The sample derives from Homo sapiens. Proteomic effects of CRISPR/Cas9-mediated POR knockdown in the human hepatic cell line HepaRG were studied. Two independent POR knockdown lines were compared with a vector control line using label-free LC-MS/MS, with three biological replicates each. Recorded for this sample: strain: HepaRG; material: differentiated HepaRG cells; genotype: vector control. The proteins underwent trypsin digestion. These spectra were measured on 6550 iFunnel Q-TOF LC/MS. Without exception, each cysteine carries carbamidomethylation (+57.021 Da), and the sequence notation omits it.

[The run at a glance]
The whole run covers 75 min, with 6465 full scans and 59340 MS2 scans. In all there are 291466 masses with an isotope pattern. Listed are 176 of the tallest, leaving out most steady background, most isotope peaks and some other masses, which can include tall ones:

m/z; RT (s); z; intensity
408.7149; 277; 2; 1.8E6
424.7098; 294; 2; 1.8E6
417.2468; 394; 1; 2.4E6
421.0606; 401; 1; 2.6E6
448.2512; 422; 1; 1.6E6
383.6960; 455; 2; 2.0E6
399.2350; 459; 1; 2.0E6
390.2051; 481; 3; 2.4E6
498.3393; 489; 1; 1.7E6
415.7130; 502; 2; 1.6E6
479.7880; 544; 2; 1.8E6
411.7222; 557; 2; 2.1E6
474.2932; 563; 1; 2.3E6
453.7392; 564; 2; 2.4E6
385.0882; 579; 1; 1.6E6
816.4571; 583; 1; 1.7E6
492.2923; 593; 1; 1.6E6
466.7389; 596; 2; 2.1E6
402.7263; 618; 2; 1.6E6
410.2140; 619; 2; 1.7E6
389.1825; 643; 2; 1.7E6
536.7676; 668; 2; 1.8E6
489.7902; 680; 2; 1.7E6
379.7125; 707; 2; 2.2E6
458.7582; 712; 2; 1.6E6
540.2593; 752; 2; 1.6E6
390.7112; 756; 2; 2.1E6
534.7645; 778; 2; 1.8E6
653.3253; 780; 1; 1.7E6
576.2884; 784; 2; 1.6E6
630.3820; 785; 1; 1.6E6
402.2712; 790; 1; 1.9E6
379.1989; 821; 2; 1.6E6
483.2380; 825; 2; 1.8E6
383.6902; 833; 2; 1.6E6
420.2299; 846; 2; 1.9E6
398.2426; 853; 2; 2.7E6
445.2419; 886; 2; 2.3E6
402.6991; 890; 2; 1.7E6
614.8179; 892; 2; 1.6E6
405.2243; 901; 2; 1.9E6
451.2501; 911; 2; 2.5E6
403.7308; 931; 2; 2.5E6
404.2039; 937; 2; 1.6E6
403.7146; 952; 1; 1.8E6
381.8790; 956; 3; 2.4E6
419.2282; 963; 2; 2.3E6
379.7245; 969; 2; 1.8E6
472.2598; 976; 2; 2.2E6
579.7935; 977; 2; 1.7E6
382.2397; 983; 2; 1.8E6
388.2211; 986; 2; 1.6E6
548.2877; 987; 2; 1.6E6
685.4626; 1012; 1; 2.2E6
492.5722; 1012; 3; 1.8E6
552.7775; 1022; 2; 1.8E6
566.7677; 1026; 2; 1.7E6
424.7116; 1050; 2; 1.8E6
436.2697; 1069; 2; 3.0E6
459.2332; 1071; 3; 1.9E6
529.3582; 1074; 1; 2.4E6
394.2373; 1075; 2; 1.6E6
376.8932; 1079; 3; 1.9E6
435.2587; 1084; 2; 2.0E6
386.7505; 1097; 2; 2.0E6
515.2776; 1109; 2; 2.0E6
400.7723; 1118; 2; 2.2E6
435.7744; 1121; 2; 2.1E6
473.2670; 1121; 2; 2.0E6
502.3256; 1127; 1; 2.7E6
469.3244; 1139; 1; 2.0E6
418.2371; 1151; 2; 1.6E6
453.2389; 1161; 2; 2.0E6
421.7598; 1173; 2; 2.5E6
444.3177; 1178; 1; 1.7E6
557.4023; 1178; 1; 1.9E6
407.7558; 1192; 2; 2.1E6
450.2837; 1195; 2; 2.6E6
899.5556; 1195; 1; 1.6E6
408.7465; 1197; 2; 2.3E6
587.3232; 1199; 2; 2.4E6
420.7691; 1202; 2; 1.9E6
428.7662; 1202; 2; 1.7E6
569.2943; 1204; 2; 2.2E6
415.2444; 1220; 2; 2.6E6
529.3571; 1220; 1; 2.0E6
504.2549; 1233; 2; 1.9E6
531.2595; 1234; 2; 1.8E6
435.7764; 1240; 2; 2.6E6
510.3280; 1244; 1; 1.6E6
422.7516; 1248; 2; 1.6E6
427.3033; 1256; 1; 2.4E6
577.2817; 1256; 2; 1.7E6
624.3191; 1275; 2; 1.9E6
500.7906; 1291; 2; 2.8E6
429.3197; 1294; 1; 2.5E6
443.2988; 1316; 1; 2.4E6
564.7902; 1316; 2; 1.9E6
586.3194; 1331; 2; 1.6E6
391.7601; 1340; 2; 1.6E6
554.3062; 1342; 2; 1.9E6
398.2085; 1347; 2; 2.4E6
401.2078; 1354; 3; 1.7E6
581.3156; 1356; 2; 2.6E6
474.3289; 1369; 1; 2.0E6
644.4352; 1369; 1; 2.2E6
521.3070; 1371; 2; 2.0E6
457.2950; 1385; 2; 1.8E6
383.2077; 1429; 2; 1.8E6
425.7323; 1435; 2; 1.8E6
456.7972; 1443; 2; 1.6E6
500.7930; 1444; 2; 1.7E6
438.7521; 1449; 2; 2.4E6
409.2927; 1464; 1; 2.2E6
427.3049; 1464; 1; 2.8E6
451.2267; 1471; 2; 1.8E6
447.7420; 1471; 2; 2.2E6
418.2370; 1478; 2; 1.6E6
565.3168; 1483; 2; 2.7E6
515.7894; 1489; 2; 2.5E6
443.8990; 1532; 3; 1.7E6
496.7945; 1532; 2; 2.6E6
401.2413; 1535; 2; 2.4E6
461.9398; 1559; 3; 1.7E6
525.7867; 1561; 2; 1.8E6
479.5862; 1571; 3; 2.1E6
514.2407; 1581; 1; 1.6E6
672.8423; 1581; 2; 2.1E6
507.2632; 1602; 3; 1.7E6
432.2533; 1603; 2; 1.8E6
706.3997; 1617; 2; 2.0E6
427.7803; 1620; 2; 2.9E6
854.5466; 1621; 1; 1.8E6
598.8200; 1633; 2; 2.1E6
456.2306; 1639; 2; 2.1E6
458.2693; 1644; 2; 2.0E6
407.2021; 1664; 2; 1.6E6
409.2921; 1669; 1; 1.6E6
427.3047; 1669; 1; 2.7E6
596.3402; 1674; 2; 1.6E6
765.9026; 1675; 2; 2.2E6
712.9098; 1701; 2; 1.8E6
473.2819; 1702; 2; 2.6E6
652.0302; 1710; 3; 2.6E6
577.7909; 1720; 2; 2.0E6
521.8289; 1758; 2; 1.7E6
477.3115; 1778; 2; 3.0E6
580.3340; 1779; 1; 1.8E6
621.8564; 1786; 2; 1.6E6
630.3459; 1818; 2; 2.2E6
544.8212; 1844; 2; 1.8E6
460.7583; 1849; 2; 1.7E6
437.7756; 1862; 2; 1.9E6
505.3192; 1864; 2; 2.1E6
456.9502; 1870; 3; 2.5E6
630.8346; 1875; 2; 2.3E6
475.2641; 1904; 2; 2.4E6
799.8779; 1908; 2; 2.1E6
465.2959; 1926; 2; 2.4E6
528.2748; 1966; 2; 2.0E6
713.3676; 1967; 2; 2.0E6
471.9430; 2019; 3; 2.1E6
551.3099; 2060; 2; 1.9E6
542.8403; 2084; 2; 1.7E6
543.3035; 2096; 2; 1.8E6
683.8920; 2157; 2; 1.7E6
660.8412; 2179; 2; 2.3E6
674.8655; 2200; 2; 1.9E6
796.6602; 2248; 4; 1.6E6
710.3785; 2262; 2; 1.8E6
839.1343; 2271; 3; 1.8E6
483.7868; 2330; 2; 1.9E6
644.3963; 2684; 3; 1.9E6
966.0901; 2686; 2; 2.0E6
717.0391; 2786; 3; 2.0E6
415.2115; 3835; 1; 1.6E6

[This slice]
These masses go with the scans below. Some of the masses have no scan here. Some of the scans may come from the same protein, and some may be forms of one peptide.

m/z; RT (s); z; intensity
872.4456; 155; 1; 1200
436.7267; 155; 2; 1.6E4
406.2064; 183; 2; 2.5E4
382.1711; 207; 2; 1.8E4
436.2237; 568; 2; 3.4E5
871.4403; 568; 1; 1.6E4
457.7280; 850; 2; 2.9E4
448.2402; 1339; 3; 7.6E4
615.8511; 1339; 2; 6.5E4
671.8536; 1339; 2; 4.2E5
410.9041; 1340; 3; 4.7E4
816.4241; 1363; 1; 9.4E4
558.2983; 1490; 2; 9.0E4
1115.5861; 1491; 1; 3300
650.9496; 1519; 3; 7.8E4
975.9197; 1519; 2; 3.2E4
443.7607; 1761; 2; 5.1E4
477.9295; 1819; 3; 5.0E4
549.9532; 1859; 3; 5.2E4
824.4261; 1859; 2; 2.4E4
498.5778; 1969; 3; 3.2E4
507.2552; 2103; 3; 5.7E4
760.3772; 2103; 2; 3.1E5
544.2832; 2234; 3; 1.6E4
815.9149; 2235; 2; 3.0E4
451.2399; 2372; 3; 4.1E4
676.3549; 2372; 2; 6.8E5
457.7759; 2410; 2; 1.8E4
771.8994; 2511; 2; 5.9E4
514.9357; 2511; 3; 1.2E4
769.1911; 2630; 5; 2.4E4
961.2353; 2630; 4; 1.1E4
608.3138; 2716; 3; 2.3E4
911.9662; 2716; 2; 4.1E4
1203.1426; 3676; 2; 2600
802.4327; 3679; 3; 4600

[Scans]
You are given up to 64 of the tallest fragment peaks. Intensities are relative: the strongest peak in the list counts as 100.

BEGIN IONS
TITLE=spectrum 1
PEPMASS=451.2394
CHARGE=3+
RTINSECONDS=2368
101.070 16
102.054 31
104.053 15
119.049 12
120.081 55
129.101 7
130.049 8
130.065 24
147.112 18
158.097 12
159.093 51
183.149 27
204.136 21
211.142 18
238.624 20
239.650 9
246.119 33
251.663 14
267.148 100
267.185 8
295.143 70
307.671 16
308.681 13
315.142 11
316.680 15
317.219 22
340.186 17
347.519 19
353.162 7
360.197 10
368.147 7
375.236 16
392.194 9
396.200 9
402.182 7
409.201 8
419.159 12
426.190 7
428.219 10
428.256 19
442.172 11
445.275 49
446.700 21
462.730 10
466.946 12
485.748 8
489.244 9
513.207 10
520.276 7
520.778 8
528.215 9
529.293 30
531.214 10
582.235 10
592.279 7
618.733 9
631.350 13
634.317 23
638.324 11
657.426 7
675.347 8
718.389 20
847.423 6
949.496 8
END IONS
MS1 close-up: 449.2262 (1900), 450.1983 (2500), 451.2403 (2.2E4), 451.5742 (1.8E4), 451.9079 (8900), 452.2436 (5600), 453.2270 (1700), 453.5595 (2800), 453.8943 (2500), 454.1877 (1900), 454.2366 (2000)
Top hit: FFPLESWQIGK, confident
Explained peaks:
* 101.070 = imm Q
* 102.054 = imm E
* 120.081 = imm F
* 129.101 = y_1-H2O
* 147.112 = y_1
* 159.093 = imm W
* 183.149 = PL-CO internal
* 204.136 = y_2
* 211.142 = PL internal
* 267.148 = a_2
* 295.143 = b_2
* 307.671 = y_5-NH3²⁺
* 315.142 = WQ internal
* 317.219 = y_3
* 340.186 = PLE internal
* 392.194 = b_3
* 428.256 = y_4-NH3
* 445.275 = y_4
* 520.276 = y_9-H2O²⁺
* 520.778 = y_9-NH3²⁺
* 529.293 = y_9²⁺
* 531.214 = ESWQ internal
* 631.350 = y_5
* 634.317 = b_5
* 718.389 = y_6
* 847.423 = y_7

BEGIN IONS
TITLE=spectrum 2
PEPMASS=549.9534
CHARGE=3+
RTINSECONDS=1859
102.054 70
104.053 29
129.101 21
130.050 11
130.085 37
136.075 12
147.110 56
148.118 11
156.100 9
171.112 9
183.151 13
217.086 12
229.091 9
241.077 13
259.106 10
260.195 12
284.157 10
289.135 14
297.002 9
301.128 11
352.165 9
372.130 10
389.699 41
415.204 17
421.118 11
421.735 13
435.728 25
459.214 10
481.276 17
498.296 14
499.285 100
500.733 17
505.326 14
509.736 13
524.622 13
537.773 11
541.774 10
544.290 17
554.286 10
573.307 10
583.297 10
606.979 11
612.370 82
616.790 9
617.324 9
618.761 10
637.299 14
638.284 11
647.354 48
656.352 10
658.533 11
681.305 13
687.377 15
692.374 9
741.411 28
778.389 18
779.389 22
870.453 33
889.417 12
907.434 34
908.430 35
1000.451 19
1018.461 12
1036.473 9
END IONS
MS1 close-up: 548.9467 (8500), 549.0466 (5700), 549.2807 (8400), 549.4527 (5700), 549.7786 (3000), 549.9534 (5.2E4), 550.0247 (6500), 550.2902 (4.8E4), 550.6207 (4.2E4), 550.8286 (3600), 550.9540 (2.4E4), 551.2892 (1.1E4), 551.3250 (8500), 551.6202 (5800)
Top hit: KAVAEIEEMCNILK, confident
Explained peaks:
* 102.054 = imm E
* 104.053 = imm M
* 129.101 = y_1-H2O
* 130.085 = y_1-NH3
* 147.110 = y_1
* 171.112 = AV internal
* 260.195 = y_2
* 389.699 = y_6²⁺
* 421.118 = EMC internal
* 435.728 = b_8²⁺
* 481.276 = b_5-H2O
* 499.285 = b_5
* 509.736 = y_8-H2O²⁺
* 612.370 = b_6
* 638.284 = b_11²⁺
* 647.354 = y_5
* 741.411 = b_7
* 778.389 = y_6
* 870.453 = b_8
* 889.417 = y_7-H2O
* 907.434 = y_7
* 908.430 = y_7+i
* 1018.461 = y_8-H2O
* 1036.473 = y_8

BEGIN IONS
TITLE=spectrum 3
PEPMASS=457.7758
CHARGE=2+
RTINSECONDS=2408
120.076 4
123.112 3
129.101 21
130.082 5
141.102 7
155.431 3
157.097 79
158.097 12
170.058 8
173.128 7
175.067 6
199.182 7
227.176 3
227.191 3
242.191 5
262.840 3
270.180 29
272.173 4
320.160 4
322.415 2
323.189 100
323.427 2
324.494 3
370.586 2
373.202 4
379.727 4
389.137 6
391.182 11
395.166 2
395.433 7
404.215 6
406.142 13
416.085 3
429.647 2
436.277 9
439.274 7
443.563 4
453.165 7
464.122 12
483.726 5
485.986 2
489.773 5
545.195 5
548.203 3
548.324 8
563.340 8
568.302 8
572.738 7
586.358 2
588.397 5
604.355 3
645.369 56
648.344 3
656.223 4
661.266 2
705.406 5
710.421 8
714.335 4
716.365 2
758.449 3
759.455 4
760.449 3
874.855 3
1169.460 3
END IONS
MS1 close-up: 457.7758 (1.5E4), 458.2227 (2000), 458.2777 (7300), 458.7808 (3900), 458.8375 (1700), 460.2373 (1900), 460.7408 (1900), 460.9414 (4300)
Top hit: GVLPCKLK, likely
Explained peaks:
* 129.101 = a_2
* 157.097 = b_2
* 242.191 = a_3
* 270.180 = b_3
* 323.189 = y_5²⁺
* 379.727 = y_6²⁺
* 548.324 = y_4
* 645.369 = y_5
* 758.449 = y_6

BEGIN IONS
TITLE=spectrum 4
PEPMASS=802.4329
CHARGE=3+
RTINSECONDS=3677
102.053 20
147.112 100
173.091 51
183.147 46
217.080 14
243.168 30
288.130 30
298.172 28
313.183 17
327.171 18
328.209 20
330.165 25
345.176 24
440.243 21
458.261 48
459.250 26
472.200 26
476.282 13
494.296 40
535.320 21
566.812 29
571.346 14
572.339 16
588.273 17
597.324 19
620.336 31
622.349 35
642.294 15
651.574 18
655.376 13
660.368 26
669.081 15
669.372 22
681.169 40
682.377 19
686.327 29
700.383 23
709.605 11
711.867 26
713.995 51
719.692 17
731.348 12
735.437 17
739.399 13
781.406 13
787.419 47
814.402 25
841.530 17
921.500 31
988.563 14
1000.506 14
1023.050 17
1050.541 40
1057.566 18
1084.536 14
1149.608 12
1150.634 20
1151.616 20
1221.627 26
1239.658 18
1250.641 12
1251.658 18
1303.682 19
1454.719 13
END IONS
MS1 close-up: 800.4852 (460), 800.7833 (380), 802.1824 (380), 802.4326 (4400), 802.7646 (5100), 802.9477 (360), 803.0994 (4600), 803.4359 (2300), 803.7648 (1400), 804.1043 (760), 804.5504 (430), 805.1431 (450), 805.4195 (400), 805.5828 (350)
Top hit: TATALLESPLSATVEDALQSFLK, confident
Explained peaks:
* 102.053 = imm E
* 147.112 = y_1
* 173.091 = b_2
* 217.080 = ES internal
* 243.168 = y_2-NH3
* 313.183 = ALQ internal
* 327.171 = b_4-H2O
* 330.165 = LES internal
* 345.176 = b_4
* 440.243 = b_5-H2O
* 458.261 = b_5
* 476.282 = y_4-H2O
* 494.296 = y_4
* 571.346 = b_6
* 622.349 = y_5
* 682.377 = b_7-H2O
* 700.383 = b_7
* 735.437 = y_6
* 787.419 = b_8
* 921.500 = y_8
* 1050.541 = y_9
* 1057.566 = y_20-H2O²⁺
* 1149.608 = y_10
* 1250.641 = y_11
* 1303.682 = y_12-H2O

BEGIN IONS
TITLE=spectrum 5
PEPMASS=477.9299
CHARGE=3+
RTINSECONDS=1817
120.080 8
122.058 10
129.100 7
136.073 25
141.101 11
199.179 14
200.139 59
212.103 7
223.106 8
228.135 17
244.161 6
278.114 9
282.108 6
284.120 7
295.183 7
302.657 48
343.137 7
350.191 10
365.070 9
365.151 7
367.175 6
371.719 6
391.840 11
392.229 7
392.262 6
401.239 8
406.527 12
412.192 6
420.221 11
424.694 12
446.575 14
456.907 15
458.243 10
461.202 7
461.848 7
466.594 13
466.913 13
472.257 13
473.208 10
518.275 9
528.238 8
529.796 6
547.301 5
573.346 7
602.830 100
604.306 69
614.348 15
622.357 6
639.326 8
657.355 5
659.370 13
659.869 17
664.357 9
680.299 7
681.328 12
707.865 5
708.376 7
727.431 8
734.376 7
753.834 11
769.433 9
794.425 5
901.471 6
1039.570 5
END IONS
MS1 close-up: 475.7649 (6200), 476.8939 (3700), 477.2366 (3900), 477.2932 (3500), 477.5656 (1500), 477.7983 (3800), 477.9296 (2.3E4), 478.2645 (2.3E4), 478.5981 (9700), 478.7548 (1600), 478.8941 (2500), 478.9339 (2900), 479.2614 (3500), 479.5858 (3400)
Top hit: NLFRPSLPSSWK, probable
Explained peaks:
* 120.080 = imm F
* 200.139 = a_2
* 228.135 = b_2
* 302.657 = y_5²⁺
* 350.191 = y_6-H2O²⁺
* 420.221 = y_3
* 472.257 = parent-NH3³⁺
* 602.830 = y_10²⁺
* 604.306 = y_5
* 659.370 = y_11²⁺
* 659.869 = y_11²⁺+i
* 901.471 = y_8
* 1039.570 = y_9-H2O

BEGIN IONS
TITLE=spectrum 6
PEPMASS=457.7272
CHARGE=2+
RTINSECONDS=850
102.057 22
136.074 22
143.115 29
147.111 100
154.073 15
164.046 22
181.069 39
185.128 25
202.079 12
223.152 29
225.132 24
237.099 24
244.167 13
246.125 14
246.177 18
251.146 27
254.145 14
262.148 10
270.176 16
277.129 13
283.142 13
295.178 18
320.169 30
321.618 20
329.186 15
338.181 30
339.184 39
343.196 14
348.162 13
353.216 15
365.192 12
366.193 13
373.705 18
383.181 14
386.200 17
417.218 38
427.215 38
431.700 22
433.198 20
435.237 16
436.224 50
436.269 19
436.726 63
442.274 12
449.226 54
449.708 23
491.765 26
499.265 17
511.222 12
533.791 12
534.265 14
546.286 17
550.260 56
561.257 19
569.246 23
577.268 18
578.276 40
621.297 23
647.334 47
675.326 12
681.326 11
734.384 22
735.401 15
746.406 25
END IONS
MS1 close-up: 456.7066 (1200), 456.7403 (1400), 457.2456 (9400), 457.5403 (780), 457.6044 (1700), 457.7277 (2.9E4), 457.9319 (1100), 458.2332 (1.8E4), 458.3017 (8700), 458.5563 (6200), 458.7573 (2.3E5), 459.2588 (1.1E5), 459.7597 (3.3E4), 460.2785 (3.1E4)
Top hit: [+43.0058]-HLAPDYR, unlikely
Explained peaks:
* 136.074 = imm Y
* 181.069 = b_1
* 320.169 = y_2-H2O
* 338.181 = y_2
* 365.192 = b_3
* 550.260 = y_4
* 577.268 = b_5
* 621.297 = y_5
* 734.384 = y_6

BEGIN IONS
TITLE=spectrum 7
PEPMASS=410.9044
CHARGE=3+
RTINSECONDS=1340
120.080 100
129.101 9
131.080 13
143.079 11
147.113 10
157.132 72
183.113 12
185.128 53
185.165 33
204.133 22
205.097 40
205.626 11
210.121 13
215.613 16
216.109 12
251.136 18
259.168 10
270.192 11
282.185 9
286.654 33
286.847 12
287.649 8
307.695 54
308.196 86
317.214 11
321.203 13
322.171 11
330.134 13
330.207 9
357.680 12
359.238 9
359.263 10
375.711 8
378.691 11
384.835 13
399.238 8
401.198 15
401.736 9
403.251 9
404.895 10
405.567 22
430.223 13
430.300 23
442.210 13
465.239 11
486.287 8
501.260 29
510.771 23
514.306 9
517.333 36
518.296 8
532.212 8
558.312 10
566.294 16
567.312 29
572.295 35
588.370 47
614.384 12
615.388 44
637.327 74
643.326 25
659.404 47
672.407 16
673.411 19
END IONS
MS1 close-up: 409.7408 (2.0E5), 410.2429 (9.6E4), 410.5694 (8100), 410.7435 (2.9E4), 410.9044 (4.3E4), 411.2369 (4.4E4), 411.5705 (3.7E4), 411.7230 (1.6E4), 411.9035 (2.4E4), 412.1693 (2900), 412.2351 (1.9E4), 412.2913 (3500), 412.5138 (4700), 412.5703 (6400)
Top hit: RLCAAAASILGK, confident
Explained peaks:
* 129.101 = y_1-H2O
* 147.113 = y_1
* 204.133 = y_2
* 215.613 = b_3²⁺
* 251.136 = b_4²⁺
* 259.168 = y_5²⁺
* 270.192 = b_2
* 286.654 = b_5²⁺
* 317.214 = y_3
* 321.203 = y_7-H2O²⁺
* 322.171 = b_6²⁺
* 330.207 = y_7²⁺
* 401.198 = b_8²⁺
* 404.895 = parent-H2O³⁺
* 430.223 = b_3
* 430.300 = y_4
* 501.260 = b_4
* 517.333 = y_5
* 572.295 = b_5
* 588.370 = y_6
* 643.326 = b_6
* 659.404 = y_7

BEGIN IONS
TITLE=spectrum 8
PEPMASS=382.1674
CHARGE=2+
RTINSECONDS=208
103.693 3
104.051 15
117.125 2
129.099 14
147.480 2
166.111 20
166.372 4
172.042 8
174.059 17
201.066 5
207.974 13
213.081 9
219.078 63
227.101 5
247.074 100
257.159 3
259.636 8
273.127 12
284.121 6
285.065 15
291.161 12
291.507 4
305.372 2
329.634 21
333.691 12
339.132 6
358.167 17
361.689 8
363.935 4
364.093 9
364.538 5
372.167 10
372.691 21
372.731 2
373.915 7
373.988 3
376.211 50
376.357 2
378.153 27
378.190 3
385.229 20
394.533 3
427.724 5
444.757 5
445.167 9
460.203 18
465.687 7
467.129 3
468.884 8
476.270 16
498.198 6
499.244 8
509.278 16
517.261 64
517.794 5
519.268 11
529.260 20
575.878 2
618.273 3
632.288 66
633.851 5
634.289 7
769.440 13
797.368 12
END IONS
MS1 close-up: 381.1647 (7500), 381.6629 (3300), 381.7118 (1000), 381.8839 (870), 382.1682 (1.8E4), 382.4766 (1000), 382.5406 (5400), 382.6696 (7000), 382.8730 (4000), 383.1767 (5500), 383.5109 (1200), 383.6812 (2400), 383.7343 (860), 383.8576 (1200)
Top hit: MDPEGSK, likely
Explained peaks:
* 104.051 = imm M
* 219.078 = a_2
* 247.074 = b_2
* 291.161 = y_3
* 499.244 = y_5-H2O
* 517.261 = y_5
* 632.288 = y_6

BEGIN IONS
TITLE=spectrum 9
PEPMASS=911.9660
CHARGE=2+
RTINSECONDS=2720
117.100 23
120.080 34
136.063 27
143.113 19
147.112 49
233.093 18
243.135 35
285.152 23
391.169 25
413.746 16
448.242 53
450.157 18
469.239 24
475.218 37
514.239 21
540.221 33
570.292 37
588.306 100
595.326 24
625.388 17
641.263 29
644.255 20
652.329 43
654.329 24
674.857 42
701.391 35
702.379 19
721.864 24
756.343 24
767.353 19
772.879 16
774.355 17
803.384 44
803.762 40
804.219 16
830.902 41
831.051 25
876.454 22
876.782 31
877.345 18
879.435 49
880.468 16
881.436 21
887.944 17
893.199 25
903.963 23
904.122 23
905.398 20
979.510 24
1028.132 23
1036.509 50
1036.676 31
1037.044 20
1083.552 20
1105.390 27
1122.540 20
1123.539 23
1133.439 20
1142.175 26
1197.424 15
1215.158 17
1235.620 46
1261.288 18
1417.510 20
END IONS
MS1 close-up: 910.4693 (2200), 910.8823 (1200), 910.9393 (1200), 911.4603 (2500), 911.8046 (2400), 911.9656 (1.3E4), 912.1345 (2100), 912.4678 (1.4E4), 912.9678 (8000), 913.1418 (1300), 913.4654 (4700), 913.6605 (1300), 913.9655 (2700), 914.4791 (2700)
Top hit: TMLELLNQLDGFEATK, confident
Explained peaks:
* 120.080 = imm F
* 147.112 = y_1
* 233.093 = b_2
* 448.242 = y_4
* 475.218 = b_4
* 570.292 = b_5-H2O
* 588.306 = b_5
* 652.329 = y_6
* 674.857 = y_12²⁺
* 701.391 = b_6
* 767.353 = y_7
* 1122.540 = y_10
* 1123.539 = y_10+i
* 1235.620 = y_11

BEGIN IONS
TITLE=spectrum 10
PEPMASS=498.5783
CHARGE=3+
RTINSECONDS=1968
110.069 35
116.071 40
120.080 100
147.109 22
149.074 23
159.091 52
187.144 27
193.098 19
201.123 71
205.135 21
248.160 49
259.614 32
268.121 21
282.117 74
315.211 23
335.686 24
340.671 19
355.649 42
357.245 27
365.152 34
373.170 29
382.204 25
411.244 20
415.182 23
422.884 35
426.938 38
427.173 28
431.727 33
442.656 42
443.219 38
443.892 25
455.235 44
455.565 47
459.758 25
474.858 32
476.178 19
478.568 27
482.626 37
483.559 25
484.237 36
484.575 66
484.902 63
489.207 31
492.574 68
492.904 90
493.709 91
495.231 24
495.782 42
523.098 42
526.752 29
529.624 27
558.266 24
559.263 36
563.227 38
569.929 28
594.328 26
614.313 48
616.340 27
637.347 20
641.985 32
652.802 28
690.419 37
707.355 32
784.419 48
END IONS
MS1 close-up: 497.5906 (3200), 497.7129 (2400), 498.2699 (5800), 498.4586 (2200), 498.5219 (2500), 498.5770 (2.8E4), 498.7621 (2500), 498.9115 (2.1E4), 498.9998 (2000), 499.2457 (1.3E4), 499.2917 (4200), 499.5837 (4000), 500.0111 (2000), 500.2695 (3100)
Top hit: no confident match

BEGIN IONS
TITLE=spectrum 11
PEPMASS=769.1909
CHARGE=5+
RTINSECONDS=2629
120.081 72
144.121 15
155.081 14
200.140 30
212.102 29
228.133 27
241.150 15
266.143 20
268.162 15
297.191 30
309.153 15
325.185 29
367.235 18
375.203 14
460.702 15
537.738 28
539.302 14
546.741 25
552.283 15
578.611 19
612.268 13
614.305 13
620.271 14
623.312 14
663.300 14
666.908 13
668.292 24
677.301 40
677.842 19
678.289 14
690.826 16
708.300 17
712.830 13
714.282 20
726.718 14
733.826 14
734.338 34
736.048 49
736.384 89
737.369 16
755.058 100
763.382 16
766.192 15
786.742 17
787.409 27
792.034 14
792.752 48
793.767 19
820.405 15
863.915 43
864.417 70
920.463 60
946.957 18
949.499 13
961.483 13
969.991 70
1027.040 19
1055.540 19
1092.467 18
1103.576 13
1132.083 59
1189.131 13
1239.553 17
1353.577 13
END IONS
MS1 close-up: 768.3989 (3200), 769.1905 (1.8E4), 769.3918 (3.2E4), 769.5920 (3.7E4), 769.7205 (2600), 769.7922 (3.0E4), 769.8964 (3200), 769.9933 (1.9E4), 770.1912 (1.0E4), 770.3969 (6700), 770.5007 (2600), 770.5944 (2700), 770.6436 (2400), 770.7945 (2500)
Top hit: DPNPMHIDATFNIIGPGIVLSNPDRPCHQIDLFK, probable
Explained peaks:
* 120.081 = imm F
* 155.081 = GP internal
* 200.140 = NI-CO internal
* 212.102 = PN internal
* 228.133 = NI internal
* 309.153 = PNP internal
* 325.185 = IGPG internal
* 367.235 = PGIV internal
* 375.203 = FNI internal
* 460.702 = b_8²⁺
* 537.738 = b_10-H2O²⁺
* 546.741 = b_10²⁺
* 620.271 = b_11²⁺
* 668.292 = b_12-H2O²⁺
* 677.301 = b_12²⁺
* 733.826 = b_13²⁺
* 736.048 = y_19³⁺
* 736.384 = y_19³⁺+i
* 755.058 = y_20³⁺
* 763.382 = y_12²⁺
* 792.752 = y_21³⁺
* 820.405 = y_13²⁺
* 863.915 = y_14²⁺
* 864.417 = y_14²⁺+i
* 920.463 = y_15²⁺
* 961.483 = y_16-NH3²⁺
* 969.991 = y_16²⁺
* 1092.467 = b_10
* 1103.576 = y_19²⁺
* 1132.083 = y_20²⁺
* 1239.553 = b_11
* 1353.577 = b_12

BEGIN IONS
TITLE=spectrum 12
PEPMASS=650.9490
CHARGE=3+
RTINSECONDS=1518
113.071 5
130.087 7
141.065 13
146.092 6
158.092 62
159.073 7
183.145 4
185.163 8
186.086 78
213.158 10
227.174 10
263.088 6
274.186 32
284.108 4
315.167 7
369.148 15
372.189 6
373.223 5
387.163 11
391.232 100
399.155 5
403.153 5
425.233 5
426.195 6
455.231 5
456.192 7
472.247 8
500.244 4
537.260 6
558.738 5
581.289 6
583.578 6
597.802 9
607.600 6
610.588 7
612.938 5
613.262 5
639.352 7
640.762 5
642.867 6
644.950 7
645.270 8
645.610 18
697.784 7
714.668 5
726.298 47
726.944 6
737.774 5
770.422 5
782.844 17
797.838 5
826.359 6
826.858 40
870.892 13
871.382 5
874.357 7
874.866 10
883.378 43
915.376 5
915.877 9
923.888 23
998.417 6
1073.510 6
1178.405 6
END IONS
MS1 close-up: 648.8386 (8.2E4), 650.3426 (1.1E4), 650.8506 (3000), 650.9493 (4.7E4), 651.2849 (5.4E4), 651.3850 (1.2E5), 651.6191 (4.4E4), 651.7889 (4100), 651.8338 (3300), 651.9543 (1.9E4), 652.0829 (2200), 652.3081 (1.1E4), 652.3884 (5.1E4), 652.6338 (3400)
Top hit: NANSLGGGFHCWTCDVR, probable
Explained peaks:
* 158.092 = a_2
* 186.086 = b_2
* 274.186 = y_2
* 315.167 = NSL internal
* 369.148 = b_4-H2O
* 372.189 = y_3-NH3
* 387.163 = b_4
* 472.247 = a_5
* 500.244 = b_5
* 640.762 = y_9²⁺
* 644.950 = parent-H2O³⁺
* 645.270 = parent-NH3³⁺
* 645.610 = parent-NH3³⁺+i
* 697.784 = y_11²⁺
* 726.298 = y_12²⁺
* 782.844 = y_13²⁺
* 826.359 = y_14²⁺
* 874.866 = y_15-NH3²⁺
* 883.378 = y_15²⁺

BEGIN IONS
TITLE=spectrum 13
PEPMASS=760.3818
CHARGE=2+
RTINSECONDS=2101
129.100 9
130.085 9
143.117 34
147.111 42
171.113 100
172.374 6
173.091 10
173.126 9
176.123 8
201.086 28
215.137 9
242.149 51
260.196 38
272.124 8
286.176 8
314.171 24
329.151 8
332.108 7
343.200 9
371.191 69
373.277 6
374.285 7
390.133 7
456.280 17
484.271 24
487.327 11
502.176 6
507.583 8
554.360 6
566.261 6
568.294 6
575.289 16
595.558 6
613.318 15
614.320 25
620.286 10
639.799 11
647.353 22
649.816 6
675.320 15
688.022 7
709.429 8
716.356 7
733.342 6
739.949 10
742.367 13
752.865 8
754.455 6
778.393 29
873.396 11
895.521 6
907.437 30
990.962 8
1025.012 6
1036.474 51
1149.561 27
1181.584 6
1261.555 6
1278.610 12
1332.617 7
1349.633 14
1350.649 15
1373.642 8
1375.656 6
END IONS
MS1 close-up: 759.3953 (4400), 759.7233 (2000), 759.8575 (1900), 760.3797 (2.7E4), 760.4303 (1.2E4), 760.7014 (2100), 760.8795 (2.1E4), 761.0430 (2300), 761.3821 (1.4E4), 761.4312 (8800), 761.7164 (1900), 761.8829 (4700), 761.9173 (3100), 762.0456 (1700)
Compared with scan 2, this peptide measures about 128.09 Da lighter. Shared peaks include scan 2's y_1, y_2, y_5, y_6, y_7 and y_8. Shifted by that mass: scan 2's b_5 to 371.191 (b_4 here), b_6 to 484.271 (b_5 here), b_7 to 613.318 (b_6 here), b_8 to 742.367 (b_7 here).
Top hit: AVAEIEEMCNILK, confident
Explained peaks:
* 130.085 = y_1-NH3
* 143.117 = a_2
* 147.111 = y_1
* 171.113 = b_2
* 173.091 = AE-CO internal
* 201.086 = AE internal
* 242.149 = b_3
* 260.196 = y_2
* 314.171 = AEI internal
* 343.200 = a_4
* 371.191 = b_4
* 373.277 = y_3
* 390.133 = EEM internal
* 456.280 = a_5
* 484.271 = b_5
* 487.327 = y_4
* 575.289 = y_9²⁺
* 613.318 = b_6
* 639.799 = y_10²⁺
* 647.353 = y_5
* 675.320 = y_11²⁺
* 716.356 = y_12-NH3²⁺
* 742.367 = b_7
* 778.393 = y_6
* 873.396 = b_8
* 907.437 = y_7
* 1036.474 = y_8
* 1149.561 = y_9
* 1261.555 = y_10-NH3
* 1278.610 = y_10
* 1332.617 = y_11-NH3
* 1349.633 = y_11
* 1373.642 = b_12

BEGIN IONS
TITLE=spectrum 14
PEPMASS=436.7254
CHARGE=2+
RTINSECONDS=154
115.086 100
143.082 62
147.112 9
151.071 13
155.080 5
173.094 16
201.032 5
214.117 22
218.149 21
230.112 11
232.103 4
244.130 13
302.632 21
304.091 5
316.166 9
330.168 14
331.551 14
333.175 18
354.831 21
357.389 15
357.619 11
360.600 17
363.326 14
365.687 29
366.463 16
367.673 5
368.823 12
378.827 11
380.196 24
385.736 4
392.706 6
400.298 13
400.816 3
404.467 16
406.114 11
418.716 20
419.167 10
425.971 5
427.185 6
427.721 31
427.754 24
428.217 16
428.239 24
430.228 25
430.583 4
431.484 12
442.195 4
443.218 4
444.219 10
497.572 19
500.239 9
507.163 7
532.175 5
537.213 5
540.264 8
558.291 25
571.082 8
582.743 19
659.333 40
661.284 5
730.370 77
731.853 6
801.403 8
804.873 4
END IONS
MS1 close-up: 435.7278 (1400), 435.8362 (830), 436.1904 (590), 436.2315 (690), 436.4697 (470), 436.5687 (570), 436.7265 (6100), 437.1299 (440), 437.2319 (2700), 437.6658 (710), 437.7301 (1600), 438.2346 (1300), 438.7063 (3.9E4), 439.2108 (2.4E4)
Top hit: AAATQPDAK, confident
Explained peaks:
* 115.086 = a_2
* 143.082 = b_2
* 147.112 = y_1
* 214.117 = b_3
* 218.149 = y_2
* 230.112 = TQ internal
* 244.130 = AAT internal
* 330.168 = y_6²⁺
* 333.175 = y_3
* 365.687 = y_7²⁺
* 427.721 = parent-H2O²⁺
* 428.217 = parent-NH3²⁺
* 430.228 = y_4
* 443.218 = b_5
* 558.291 = y_5
* 659.333 = y_6
* 730.370 = y_7
* 801.403 = y_8

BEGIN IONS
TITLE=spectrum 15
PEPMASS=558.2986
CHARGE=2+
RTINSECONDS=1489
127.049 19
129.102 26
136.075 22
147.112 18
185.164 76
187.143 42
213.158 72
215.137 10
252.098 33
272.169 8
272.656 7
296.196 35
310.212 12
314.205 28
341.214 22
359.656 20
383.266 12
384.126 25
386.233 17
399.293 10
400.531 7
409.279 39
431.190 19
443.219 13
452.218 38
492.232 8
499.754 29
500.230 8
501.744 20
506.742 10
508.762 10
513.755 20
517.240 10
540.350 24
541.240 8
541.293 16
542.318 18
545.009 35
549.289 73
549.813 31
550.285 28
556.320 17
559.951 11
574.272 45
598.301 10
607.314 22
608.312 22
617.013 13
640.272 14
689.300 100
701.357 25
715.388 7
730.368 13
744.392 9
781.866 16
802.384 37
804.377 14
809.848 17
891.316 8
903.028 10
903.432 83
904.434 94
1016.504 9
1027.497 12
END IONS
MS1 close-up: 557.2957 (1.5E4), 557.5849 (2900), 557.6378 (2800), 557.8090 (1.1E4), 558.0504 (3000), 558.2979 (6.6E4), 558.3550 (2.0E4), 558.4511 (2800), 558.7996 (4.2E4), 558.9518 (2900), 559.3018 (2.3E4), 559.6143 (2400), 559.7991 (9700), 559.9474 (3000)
Top hit: VLTLDGMNPR, confident
Explained peaks:
* 185.164 = a_2
* 187.143 = LT-CO internal
* 213.158 = b_2
* 215.137 = LT internal
* 272.169 = y_2
* 296.196 = b_3-H2O
* 314.205 = b_3
* 409.279 = b_4-H2O
* 443.219 = y_8-H2O²⁺
* 452.218 = y_8²⁺
* 499.754 = y_9-H2O²⁺
* 500.230 = y_4-NH3
* 508.762 = y_9²⁺
* 542.318 = b_5
* 549.289 = parent-H2O²⁺
* 574.272 = y_5
* 689.300 = y_6
* 730.368 = b_7
* 802.384 = y_7
* 903.432 = y_8
* 904.434 = y_8+i
* 1016.504 = y_9

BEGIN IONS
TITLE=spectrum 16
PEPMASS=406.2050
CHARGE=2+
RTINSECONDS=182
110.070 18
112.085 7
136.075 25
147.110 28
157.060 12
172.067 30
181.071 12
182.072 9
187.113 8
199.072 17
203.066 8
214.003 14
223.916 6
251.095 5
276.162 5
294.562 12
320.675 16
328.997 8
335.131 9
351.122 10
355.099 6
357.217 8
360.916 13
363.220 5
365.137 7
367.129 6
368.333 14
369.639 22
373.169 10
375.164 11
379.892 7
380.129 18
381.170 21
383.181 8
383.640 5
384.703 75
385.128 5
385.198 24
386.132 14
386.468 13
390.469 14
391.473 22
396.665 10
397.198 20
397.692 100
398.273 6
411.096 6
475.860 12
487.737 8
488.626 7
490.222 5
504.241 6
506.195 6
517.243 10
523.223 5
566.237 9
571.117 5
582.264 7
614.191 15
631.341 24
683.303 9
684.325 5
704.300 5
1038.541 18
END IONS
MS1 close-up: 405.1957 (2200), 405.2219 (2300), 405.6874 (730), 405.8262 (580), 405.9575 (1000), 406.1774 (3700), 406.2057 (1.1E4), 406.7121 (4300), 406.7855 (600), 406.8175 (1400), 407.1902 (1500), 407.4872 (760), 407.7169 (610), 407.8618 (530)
Top hit: unidentified

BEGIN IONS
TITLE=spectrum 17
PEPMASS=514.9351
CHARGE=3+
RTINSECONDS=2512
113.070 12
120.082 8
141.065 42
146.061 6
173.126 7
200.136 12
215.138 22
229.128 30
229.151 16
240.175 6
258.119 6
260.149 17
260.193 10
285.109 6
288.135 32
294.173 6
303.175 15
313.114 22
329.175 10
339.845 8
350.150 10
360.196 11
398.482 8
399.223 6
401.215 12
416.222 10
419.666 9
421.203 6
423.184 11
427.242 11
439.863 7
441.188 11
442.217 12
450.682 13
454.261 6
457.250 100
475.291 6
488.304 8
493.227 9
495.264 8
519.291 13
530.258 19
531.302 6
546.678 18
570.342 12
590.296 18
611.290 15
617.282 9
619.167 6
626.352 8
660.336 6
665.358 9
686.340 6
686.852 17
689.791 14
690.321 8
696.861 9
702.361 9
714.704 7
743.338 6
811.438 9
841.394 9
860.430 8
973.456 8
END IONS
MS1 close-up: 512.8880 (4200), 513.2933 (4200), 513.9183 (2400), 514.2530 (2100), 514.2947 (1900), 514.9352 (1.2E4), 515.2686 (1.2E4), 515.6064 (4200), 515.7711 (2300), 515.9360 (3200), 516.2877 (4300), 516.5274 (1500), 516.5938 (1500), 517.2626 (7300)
Top hit: [+43.0058]-PFLELDTNLPANR, probable
Explained peaks:
* 113.070 = a_1
* 120.082 = imm F
* 141.065 = b_1
* 229.128 = y_4²⁺
* 288.135 = b_2
* 360.196 = y_3
* 401.215 = b_3
* 442.217 = y_8-NH3²⁺
* 457.250 = y_4
* 530.258 = b_4
* 841.394 = b_7-H2O
* 973.456 = b_8

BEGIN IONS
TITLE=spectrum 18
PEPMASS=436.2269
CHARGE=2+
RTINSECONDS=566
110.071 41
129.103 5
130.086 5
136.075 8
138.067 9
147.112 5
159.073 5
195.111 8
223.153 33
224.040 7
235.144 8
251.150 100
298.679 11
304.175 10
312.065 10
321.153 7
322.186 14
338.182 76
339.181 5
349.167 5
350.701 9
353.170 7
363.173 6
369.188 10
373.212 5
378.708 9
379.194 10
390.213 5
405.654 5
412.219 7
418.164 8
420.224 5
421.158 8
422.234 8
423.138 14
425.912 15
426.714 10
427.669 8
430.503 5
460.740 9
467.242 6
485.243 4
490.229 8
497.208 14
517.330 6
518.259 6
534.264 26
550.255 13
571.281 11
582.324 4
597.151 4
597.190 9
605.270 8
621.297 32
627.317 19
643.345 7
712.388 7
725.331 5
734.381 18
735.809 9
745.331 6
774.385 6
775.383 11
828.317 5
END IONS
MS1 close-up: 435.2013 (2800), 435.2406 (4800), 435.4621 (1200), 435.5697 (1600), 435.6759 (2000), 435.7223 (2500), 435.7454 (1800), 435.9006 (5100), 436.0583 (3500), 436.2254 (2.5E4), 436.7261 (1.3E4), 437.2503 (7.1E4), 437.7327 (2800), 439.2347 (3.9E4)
Top hit: HLAPDYR, confident
Explained peaks:
* 110.071 = imm H
* 136.075 = imm Y
* 223.153 = a_2
* 251.150 = b_2
* 304.175 = b_3-H2O
* 321.153 = y_2-NH3
* 322.186 = b_3
* 338.182 = y_2
* 349.167 = b_6²⁺
* 534.264 = b_5
* 550.255 = y_4
* 621.297 = y_5
* 734.381 = y_6

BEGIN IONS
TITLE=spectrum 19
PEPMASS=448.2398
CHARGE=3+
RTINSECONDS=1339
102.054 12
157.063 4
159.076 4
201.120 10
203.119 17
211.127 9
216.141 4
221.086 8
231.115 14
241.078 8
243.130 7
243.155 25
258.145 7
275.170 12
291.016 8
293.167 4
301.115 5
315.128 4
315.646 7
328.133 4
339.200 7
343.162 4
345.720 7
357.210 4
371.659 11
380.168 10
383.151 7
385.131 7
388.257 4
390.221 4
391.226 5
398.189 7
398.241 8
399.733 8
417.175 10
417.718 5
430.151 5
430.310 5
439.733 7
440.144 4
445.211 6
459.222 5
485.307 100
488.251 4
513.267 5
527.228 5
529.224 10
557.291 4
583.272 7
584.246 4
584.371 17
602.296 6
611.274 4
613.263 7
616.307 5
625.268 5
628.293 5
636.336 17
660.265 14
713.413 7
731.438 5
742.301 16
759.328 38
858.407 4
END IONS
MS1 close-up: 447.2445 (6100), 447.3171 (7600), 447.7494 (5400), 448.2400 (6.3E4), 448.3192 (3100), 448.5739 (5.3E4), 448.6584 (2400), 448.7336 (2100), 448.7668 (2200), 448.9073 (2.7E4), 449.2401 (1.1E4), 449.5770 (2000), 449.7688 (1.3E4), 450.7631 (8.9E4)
Top hit: VMVDANEVPIQK, confident
Explained peaks:
* 102.054 = imm E
* 203.119 = a_2
* 231.115 = b_2
* 243.155 = y_4²⁺
* 258.145 = y_2-NH3
* 275.170 = y_2
* 301.115 = DAN internal
* 315.128 = ANE internal
* 339.200 = PIQ internal
* 343.162 = NEV internal
* 357.210 = y_6²⁺
* 388.257 = y_3
* 417.175 = MVDA internal
* 445.211 = b_4
* 485.307 = y_4
* 584.371 = y_5
* 613.263 = b_6-NH3
* 713.413 = y_6
* 742.301 = b_7-NH3
* 759.328 = b_7
* 858.407 = b_8

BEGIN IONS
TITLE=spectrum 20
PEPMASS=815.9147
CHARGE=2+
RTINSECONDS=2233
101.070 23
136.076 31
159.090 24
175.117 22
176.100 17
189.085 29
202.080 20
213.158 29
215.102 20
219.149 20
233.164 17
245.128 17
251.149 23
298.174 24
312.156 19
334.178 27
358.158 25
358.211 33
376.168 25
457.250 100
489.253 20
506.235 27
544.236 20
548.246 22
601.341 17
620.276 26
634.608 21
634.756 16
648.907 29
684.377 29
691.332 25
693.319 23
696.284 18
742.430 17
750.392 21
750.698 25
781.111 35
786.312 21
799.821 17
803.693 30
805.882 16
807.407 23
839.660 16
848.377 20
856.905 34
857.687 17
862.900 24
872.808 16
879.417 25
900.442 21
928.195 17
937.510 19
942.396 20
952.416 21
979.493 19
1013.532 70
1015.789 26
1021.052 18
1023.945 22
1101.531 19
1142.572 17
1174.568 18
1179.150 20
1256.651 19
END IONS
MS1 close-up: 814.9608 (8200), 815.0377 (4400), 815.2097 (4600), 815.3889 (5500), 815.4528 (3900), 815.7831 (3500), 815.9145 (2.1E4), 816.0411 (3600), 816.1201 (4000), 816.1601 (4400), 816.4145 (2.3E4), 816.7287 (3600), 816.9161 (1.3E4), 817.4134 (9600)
Relative to scan 17, this peptide measures about 88.03 Da heavier. The peaks in common include scan 17's y_4. Shifted by that mass: scan 17's b_2 to 376.168 (b_3 here), b_3 to 489.253 (b_4 here).
Top hit: MPFLELDTNLPANR, confident
Explained peaks:
* 175.117 = y_1
* 358.158 = b_3-H2O
* 358.211 = PFL internal
* 376.168 = b_3
* 457.250 = y_4
* 489.253 = b_4
* 684.377 = y_6
* 750.392 = y_13²⁺
* 807.407 = parent-NH3²⁺
* 900.442 = y_8
* 1013.532 = y_9
* 1142.572 = y_10
* 1174.568 = b_10

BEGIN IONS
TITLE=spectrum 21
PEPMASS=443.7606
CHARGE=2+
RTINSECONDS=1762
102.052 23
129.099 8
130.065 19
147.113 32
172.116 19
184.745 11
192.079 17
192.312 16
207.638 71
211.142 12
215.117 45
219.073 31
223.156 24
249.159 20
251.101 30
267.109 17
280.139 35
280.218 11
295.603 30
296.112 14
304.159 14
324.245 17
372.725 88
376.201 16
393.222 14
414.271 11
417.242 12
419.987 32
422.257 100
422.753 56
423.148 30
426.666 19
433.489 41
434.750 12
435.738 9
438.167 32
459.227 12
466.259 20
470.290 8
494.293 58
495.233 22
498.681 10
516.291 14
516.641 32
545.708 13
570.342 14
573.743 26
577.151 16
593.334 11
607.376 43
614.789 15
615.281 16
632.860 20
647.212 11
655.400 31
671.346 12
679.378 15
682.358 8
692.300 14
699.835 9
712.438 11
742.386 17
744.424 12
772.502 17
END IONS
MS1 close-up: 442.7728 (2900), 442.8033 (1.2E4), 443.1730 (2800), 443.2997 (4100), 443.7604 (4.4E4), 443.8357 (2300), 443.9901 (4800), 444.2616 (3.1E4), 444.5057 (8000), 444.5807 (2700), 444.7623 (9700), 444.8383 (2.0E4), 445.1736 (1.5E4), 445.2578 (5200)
Top hit: [+43.0058]-VHIISFK, probable
Explained peaks:
* 147.113 = y_1
* 280.139 = b_2
* 372.725 = y_6²⁺
* 393.222 = b_3
* 434.750 = parent-H2O²⁺
* 494.293 = y_4
* 593.334 = b_5
* 607.376 = y_5
* 744.424 = y_6

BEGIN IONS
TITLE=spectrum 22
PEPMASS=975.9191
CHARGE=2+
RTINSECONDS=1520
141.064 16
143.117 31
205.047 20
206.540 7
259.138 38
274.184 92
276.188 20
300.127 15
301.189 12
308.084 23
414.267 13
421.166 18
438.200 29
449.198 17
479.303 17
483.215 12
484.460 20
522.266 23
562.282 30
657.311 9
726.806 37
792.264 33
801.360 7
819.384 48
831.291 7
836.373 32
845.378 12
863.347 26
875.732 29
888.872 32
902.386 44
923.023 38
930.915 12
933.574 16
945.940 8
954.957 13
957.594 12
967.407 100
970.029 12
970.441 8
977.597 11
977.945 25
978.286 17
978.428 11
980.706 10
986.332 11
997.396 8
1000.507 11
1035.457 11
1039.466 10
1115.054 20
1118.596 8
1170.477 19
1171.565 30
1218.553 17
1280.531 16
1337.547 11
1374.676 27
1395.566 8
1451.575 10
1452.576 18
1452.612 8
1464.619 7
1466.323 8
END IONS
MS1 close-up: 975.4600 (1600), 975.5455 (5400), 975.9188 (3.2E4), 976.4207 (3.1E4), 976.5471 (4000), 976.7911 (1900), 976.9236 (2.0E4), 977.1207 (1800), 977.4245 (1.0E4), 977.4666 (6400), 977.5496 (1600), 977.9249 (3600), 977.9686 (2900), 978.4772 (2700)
Top hit: NANSLGGGFHCWTCDVR, probable
Explained peaks:
* 274.184 = y_2
* 300.127 = b_3
* 483.215 = b_5-NH3
* 801.360 = b_9-NH3
* 836.373 = y_6
* 888.872 = b_16²⁺
* 967.407 = parent-NH3²⁺
* 1280.531 = y_9
* 1337.547 = y_10
* 1451.575 = y_12

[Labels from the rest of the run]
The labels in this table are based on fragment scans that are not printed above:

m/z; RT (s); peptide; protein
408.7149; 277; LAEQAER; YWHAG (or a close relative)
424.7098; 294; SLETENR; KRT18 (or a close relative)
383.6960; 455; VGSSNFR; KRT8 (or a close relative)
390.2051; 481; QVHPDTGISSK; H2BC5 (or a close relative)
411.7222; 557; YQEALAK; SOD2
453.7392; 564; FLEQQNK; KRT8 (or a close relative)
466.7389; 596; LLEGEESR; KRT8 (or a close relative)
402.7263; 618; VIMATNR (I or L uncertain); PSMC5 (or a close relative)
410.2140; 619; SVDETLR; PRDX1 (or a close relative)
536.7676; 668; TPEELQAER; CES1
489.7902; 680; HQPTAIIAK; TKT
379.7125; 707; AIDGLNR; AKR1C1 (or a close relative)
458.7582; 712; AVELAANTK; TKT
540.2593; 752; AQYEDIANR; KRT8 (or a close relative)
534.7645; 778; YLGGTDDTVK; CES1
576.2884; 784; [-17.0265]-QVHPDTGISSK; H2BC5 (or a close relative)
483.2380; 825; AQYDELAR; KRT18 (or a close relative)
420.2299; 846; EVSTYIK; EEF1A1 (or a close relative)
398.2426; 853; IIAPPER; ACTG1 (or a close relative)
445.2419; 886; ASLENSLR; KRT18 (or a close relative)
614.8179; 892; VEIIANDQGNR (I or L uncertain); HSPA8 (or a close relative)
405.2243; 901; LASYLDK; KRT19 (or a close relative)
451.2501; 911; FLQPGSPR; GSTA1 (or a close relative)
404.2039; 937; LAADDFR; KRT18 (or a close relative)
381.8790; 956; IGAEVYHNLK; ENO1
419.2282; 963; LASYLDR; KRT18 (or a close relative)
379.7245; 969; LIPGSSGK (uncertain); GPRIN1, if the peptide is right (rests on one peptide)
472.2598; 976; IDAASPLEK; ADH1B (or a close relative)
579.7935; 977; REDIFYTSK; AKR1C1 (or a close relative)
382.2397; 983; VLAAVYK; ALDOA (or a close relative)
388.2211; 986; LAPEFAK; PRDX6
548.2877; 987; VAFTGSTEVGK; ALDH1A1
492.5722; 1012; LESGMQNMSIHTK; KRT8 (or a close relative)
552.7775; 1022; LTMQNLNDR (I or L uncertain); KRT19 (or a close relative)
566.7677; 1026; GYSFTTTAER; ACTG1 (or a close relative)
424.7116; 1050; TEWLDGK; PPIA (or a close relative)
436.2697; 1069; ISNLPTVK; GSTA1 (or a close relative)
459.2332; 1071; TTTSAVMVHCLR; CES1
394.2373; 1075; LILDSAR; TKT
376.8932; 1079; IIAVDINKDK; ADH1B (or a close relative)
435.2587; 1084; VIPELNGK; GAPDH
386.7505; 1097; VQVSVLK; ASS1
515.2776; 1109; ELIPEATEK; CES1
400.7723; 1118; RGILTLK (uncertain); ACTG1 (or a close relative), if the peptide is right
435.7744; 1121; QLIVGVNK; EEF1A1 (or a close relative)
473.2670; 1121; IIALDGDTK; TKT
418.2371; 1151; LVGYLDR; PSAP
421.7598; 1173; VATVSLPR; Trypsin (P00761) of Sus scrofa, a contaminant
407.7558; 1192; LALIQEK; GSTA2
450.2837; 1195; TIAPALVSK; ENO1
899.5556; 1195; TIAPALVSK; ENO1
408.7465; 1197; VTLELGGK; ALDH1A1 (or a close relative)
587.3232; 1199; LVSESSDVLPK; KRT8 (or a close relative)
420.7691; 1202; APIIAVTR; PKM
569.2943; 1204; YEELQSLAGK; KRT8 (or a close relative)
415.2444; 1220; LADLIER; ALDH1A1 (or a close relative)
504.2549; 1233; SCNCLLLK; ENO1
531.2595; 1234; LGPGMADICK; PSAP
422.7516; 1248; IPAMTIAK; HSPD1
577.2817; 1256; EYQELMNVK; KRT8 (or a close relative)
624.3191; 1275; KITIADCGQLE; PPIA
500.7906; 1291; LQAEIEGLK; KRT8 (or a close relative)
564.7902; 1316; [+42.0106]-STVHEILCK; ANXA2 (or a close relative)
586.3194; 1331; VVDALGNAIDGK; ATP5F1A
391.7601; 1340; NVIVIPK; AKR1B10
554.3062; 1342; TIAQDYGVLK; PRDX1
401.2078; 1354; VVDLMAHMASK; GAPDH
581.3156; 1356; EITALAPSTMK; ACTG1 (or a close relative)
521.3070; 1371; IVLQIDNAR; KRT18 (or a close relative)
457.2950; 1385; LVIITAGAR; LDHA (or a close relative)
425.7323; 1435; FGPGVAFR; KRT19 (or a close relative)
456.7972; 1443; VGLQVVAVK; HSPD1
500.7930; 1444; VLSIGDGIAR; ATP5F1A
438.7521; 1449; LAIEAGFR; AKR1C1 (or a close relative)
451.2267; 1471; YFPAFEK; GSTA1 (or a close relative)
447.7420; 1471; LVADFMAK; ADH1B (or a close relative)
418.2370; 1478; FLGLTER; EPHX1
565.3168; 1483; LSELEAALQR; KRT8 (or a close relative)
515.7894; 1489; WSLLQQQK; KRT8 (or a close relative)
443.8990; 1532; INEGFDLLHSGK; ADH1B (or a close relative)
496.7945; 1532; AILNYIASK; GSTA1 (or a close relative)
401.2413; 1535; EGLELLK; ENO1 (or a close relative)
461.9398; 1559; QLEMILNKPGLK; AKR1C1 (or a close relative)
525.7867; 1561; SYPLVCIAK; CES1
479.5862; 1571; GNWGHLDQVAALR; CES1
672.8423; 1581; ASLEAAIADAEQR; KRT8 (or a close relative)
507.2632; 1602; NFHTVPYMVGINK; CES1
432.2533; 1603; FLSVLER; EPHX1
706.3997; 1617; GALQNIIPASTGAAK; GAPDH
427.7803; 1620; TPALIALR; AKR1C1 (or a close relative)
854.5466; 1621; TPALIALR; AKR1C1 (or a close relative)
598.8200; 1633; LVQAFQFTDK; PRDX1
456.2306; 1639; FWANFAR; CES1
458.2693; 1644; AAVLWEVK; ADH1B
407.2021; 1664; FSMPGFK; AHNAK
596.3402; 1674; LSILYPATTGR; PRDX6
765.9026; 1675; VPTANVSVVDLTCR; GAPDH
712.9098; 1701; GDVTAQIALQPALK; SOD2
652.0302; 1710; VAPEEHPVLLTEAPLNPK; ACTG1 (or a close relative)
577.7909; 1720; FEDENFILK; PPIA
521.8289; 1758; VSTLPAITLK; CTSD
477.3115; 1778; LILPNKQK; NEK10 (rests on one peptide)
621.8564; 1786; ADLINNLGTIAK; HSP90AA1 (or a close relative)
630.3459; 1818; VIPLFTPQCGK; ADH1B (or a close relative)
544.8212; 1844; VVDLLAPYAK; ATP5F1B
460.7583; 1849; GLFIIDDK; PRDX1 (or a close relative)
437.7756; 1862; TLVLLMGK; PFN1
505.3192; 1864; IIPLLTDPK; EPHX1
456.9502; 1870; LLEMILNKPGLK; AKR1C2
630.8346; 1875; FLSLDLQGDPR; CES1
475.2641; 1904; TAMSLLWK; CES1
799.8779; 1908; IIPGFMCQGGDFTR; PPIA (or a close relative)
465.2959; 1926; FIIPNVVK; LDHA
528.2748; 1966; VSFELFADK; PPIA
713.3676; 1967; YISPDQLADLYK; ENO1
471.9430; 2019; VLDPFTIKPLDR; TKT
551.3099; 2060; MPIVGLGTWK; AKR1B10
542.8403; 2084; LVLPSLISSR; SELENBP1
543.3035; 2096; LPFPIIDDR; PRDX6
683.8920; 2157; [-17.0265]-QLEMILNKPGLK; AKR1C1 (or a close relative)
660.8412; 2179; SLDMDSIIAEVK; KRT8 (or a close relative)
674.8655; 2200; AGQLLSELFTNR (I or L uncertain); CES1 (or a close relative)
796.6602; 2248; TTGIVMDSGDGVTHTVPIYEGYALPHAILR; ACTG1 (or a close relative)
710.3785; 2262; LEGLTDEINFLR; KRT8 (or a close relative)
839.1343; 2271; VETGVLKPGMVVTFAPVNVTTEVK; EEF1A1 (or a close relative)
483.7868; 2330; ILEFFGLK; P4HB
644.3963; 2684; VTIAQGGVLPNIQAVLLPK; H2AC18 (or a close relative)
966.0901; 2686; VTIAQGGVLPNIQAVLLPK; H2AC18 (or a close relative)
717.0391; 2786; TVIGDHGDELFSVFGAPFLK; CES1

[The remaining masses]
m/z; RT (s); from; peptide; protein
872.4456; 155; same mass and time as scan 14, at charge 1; AAATQPDAK; SND1
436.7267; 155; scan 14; AAATQPDAK; SND1
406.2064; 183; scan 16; unknown; -
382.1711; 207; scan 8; MDPEGSK (uncertain); GLOD4, if the peptide is right
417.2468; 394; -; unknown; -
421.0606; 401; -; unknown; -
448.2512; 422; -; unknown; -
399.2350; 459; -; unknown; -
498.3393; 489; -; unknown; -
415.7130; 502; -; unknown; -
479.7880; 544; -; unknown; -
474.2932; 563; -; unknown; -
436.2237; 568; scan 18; HLAPDYR; GATM
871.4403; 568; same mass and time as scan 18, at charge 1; HLAPDYR; GATM
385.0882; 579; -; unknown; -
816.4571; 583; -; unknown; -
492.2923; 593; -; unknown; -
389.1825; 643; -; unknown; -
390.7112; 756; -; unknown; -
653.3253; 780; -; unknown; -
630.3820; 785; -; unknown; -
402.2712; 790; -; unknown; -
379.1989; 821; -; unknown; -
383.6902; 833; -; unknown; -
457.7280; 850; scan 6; [+43.0058]-HLAPDYR (only a guess); GATM, if the peptide is right
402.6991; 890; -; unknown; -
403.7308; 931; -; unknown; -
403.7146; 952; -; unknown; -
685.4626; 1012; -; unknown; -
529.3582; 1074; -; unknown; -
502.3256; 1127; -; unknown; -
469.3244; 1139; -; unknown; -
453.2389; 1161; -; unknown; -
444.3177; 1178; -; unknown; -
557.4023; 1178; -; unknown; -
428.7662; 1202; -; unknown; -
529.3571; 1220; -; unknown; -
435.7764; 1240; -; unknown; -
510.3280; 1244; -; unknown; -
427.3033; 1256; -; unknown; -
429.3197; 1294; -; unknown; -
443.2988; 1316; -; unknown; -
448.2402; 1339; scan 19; VMVDANEVPIQK; GATM
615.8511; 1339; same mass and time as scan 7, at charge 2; RLCAAAASILGK; DDT (or a close relative)
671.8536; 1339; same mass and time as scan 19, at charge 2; VMVDANEVPIQK; GATM
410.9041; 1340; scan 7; RLCAAAASILGK; DDT (or a close relative)
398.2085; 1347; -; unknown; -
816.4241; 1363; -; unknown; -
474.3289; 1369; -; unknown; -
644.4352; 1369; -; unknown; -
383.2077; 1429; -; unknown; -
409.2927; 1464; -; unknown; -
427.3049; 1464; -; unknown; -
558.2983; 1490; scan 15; VLTLDGMNPR; GPT
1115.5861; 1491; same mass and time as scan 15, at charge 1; VLTLDGMNPR; GPT
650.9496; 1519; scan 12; NANSLGGGFHCWTCDVR; GATM
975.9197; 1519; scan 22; NANSLGGGFHCWTCDVR; GATM
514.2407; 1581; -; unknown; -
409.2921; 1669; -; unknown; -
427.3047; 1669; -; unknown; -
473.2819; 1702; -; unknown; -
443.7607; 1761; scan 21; [+43.0058]-VHIISFK; GATM
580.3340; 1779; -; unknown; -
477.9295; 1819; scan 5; NLFRPSLPSSWK; H6PD
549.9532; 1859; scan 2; KAVAEIEEMCNILK; GATM
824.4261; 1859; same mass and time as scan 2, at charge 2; KAVAEIEEMCNILK; GATM
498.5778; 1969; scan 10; unknown; -
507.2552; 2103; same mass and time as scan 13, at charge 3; AVAEIEEMCNILK; GATM
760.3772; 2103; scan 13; AVAEIEEMCNILK; GATM
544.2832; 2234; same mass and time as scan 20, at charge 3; MPFLELDTNLPANR; DDT (or a close relative)
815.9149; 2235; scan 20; MPFLELDTNLPANR; DDT (or a close relative)
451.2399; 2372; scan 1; FFPLESWQIGK; DDT
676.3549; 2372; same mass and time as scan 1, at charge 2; FFPLESWQIGK; DDT
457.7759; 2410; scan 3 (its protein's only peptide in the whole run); GVLPCKLK (uncertain); GRB10 (or a close relative), if the peptide is right (rests on one peptide)
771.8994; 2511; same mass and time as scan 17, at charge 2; [+43.0058]-PFLELDTNLPANR; DDT (or a close relative)
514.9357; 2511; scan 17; [+43.0058]-PFLELDTNLPANR; DDT (or a close relative)
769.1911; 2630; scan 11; DPNPMHIDATFNIIGPGIVLSNPDRPCHQIDLFK; GATM
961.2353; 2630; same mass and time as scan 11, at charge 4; DPNPMHIDATFNIIGPGIVLSNPDRPCHQIDLFK; GATM
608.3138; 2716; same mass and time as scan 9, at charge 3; TMLELLNQLDGFEATK; PSMC5
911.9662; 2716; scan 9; TMLELLNQLDGFEATK; PSMC5
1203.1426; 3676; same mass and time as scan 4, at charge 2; TATALLESPLSATVEDALQSFLK; RMDN3
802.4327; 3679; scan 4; TATALLESPLSATVEDALQSFLK; RMDN3
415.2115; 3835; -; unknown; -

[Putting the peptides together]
- Scans 1, 7, 17 and 20: 4 peptides of D-dopachrome decarboxylase (DDT, P30046). These scans cover residues 1-14, 22-33 and 100-110 of its 118 residues. 3 of the peptides could also come from a close relative.
- Scans 2, 11, 12, 13, 18, 19, 21 and 22: 7 peptides of Glycine amidinotransferase, mitochondrial (GATM, P50440). These scans cover residues 122-135, 284-331, 370-381 and 397-413 of its 423 residues. Scan 6 may belong here too.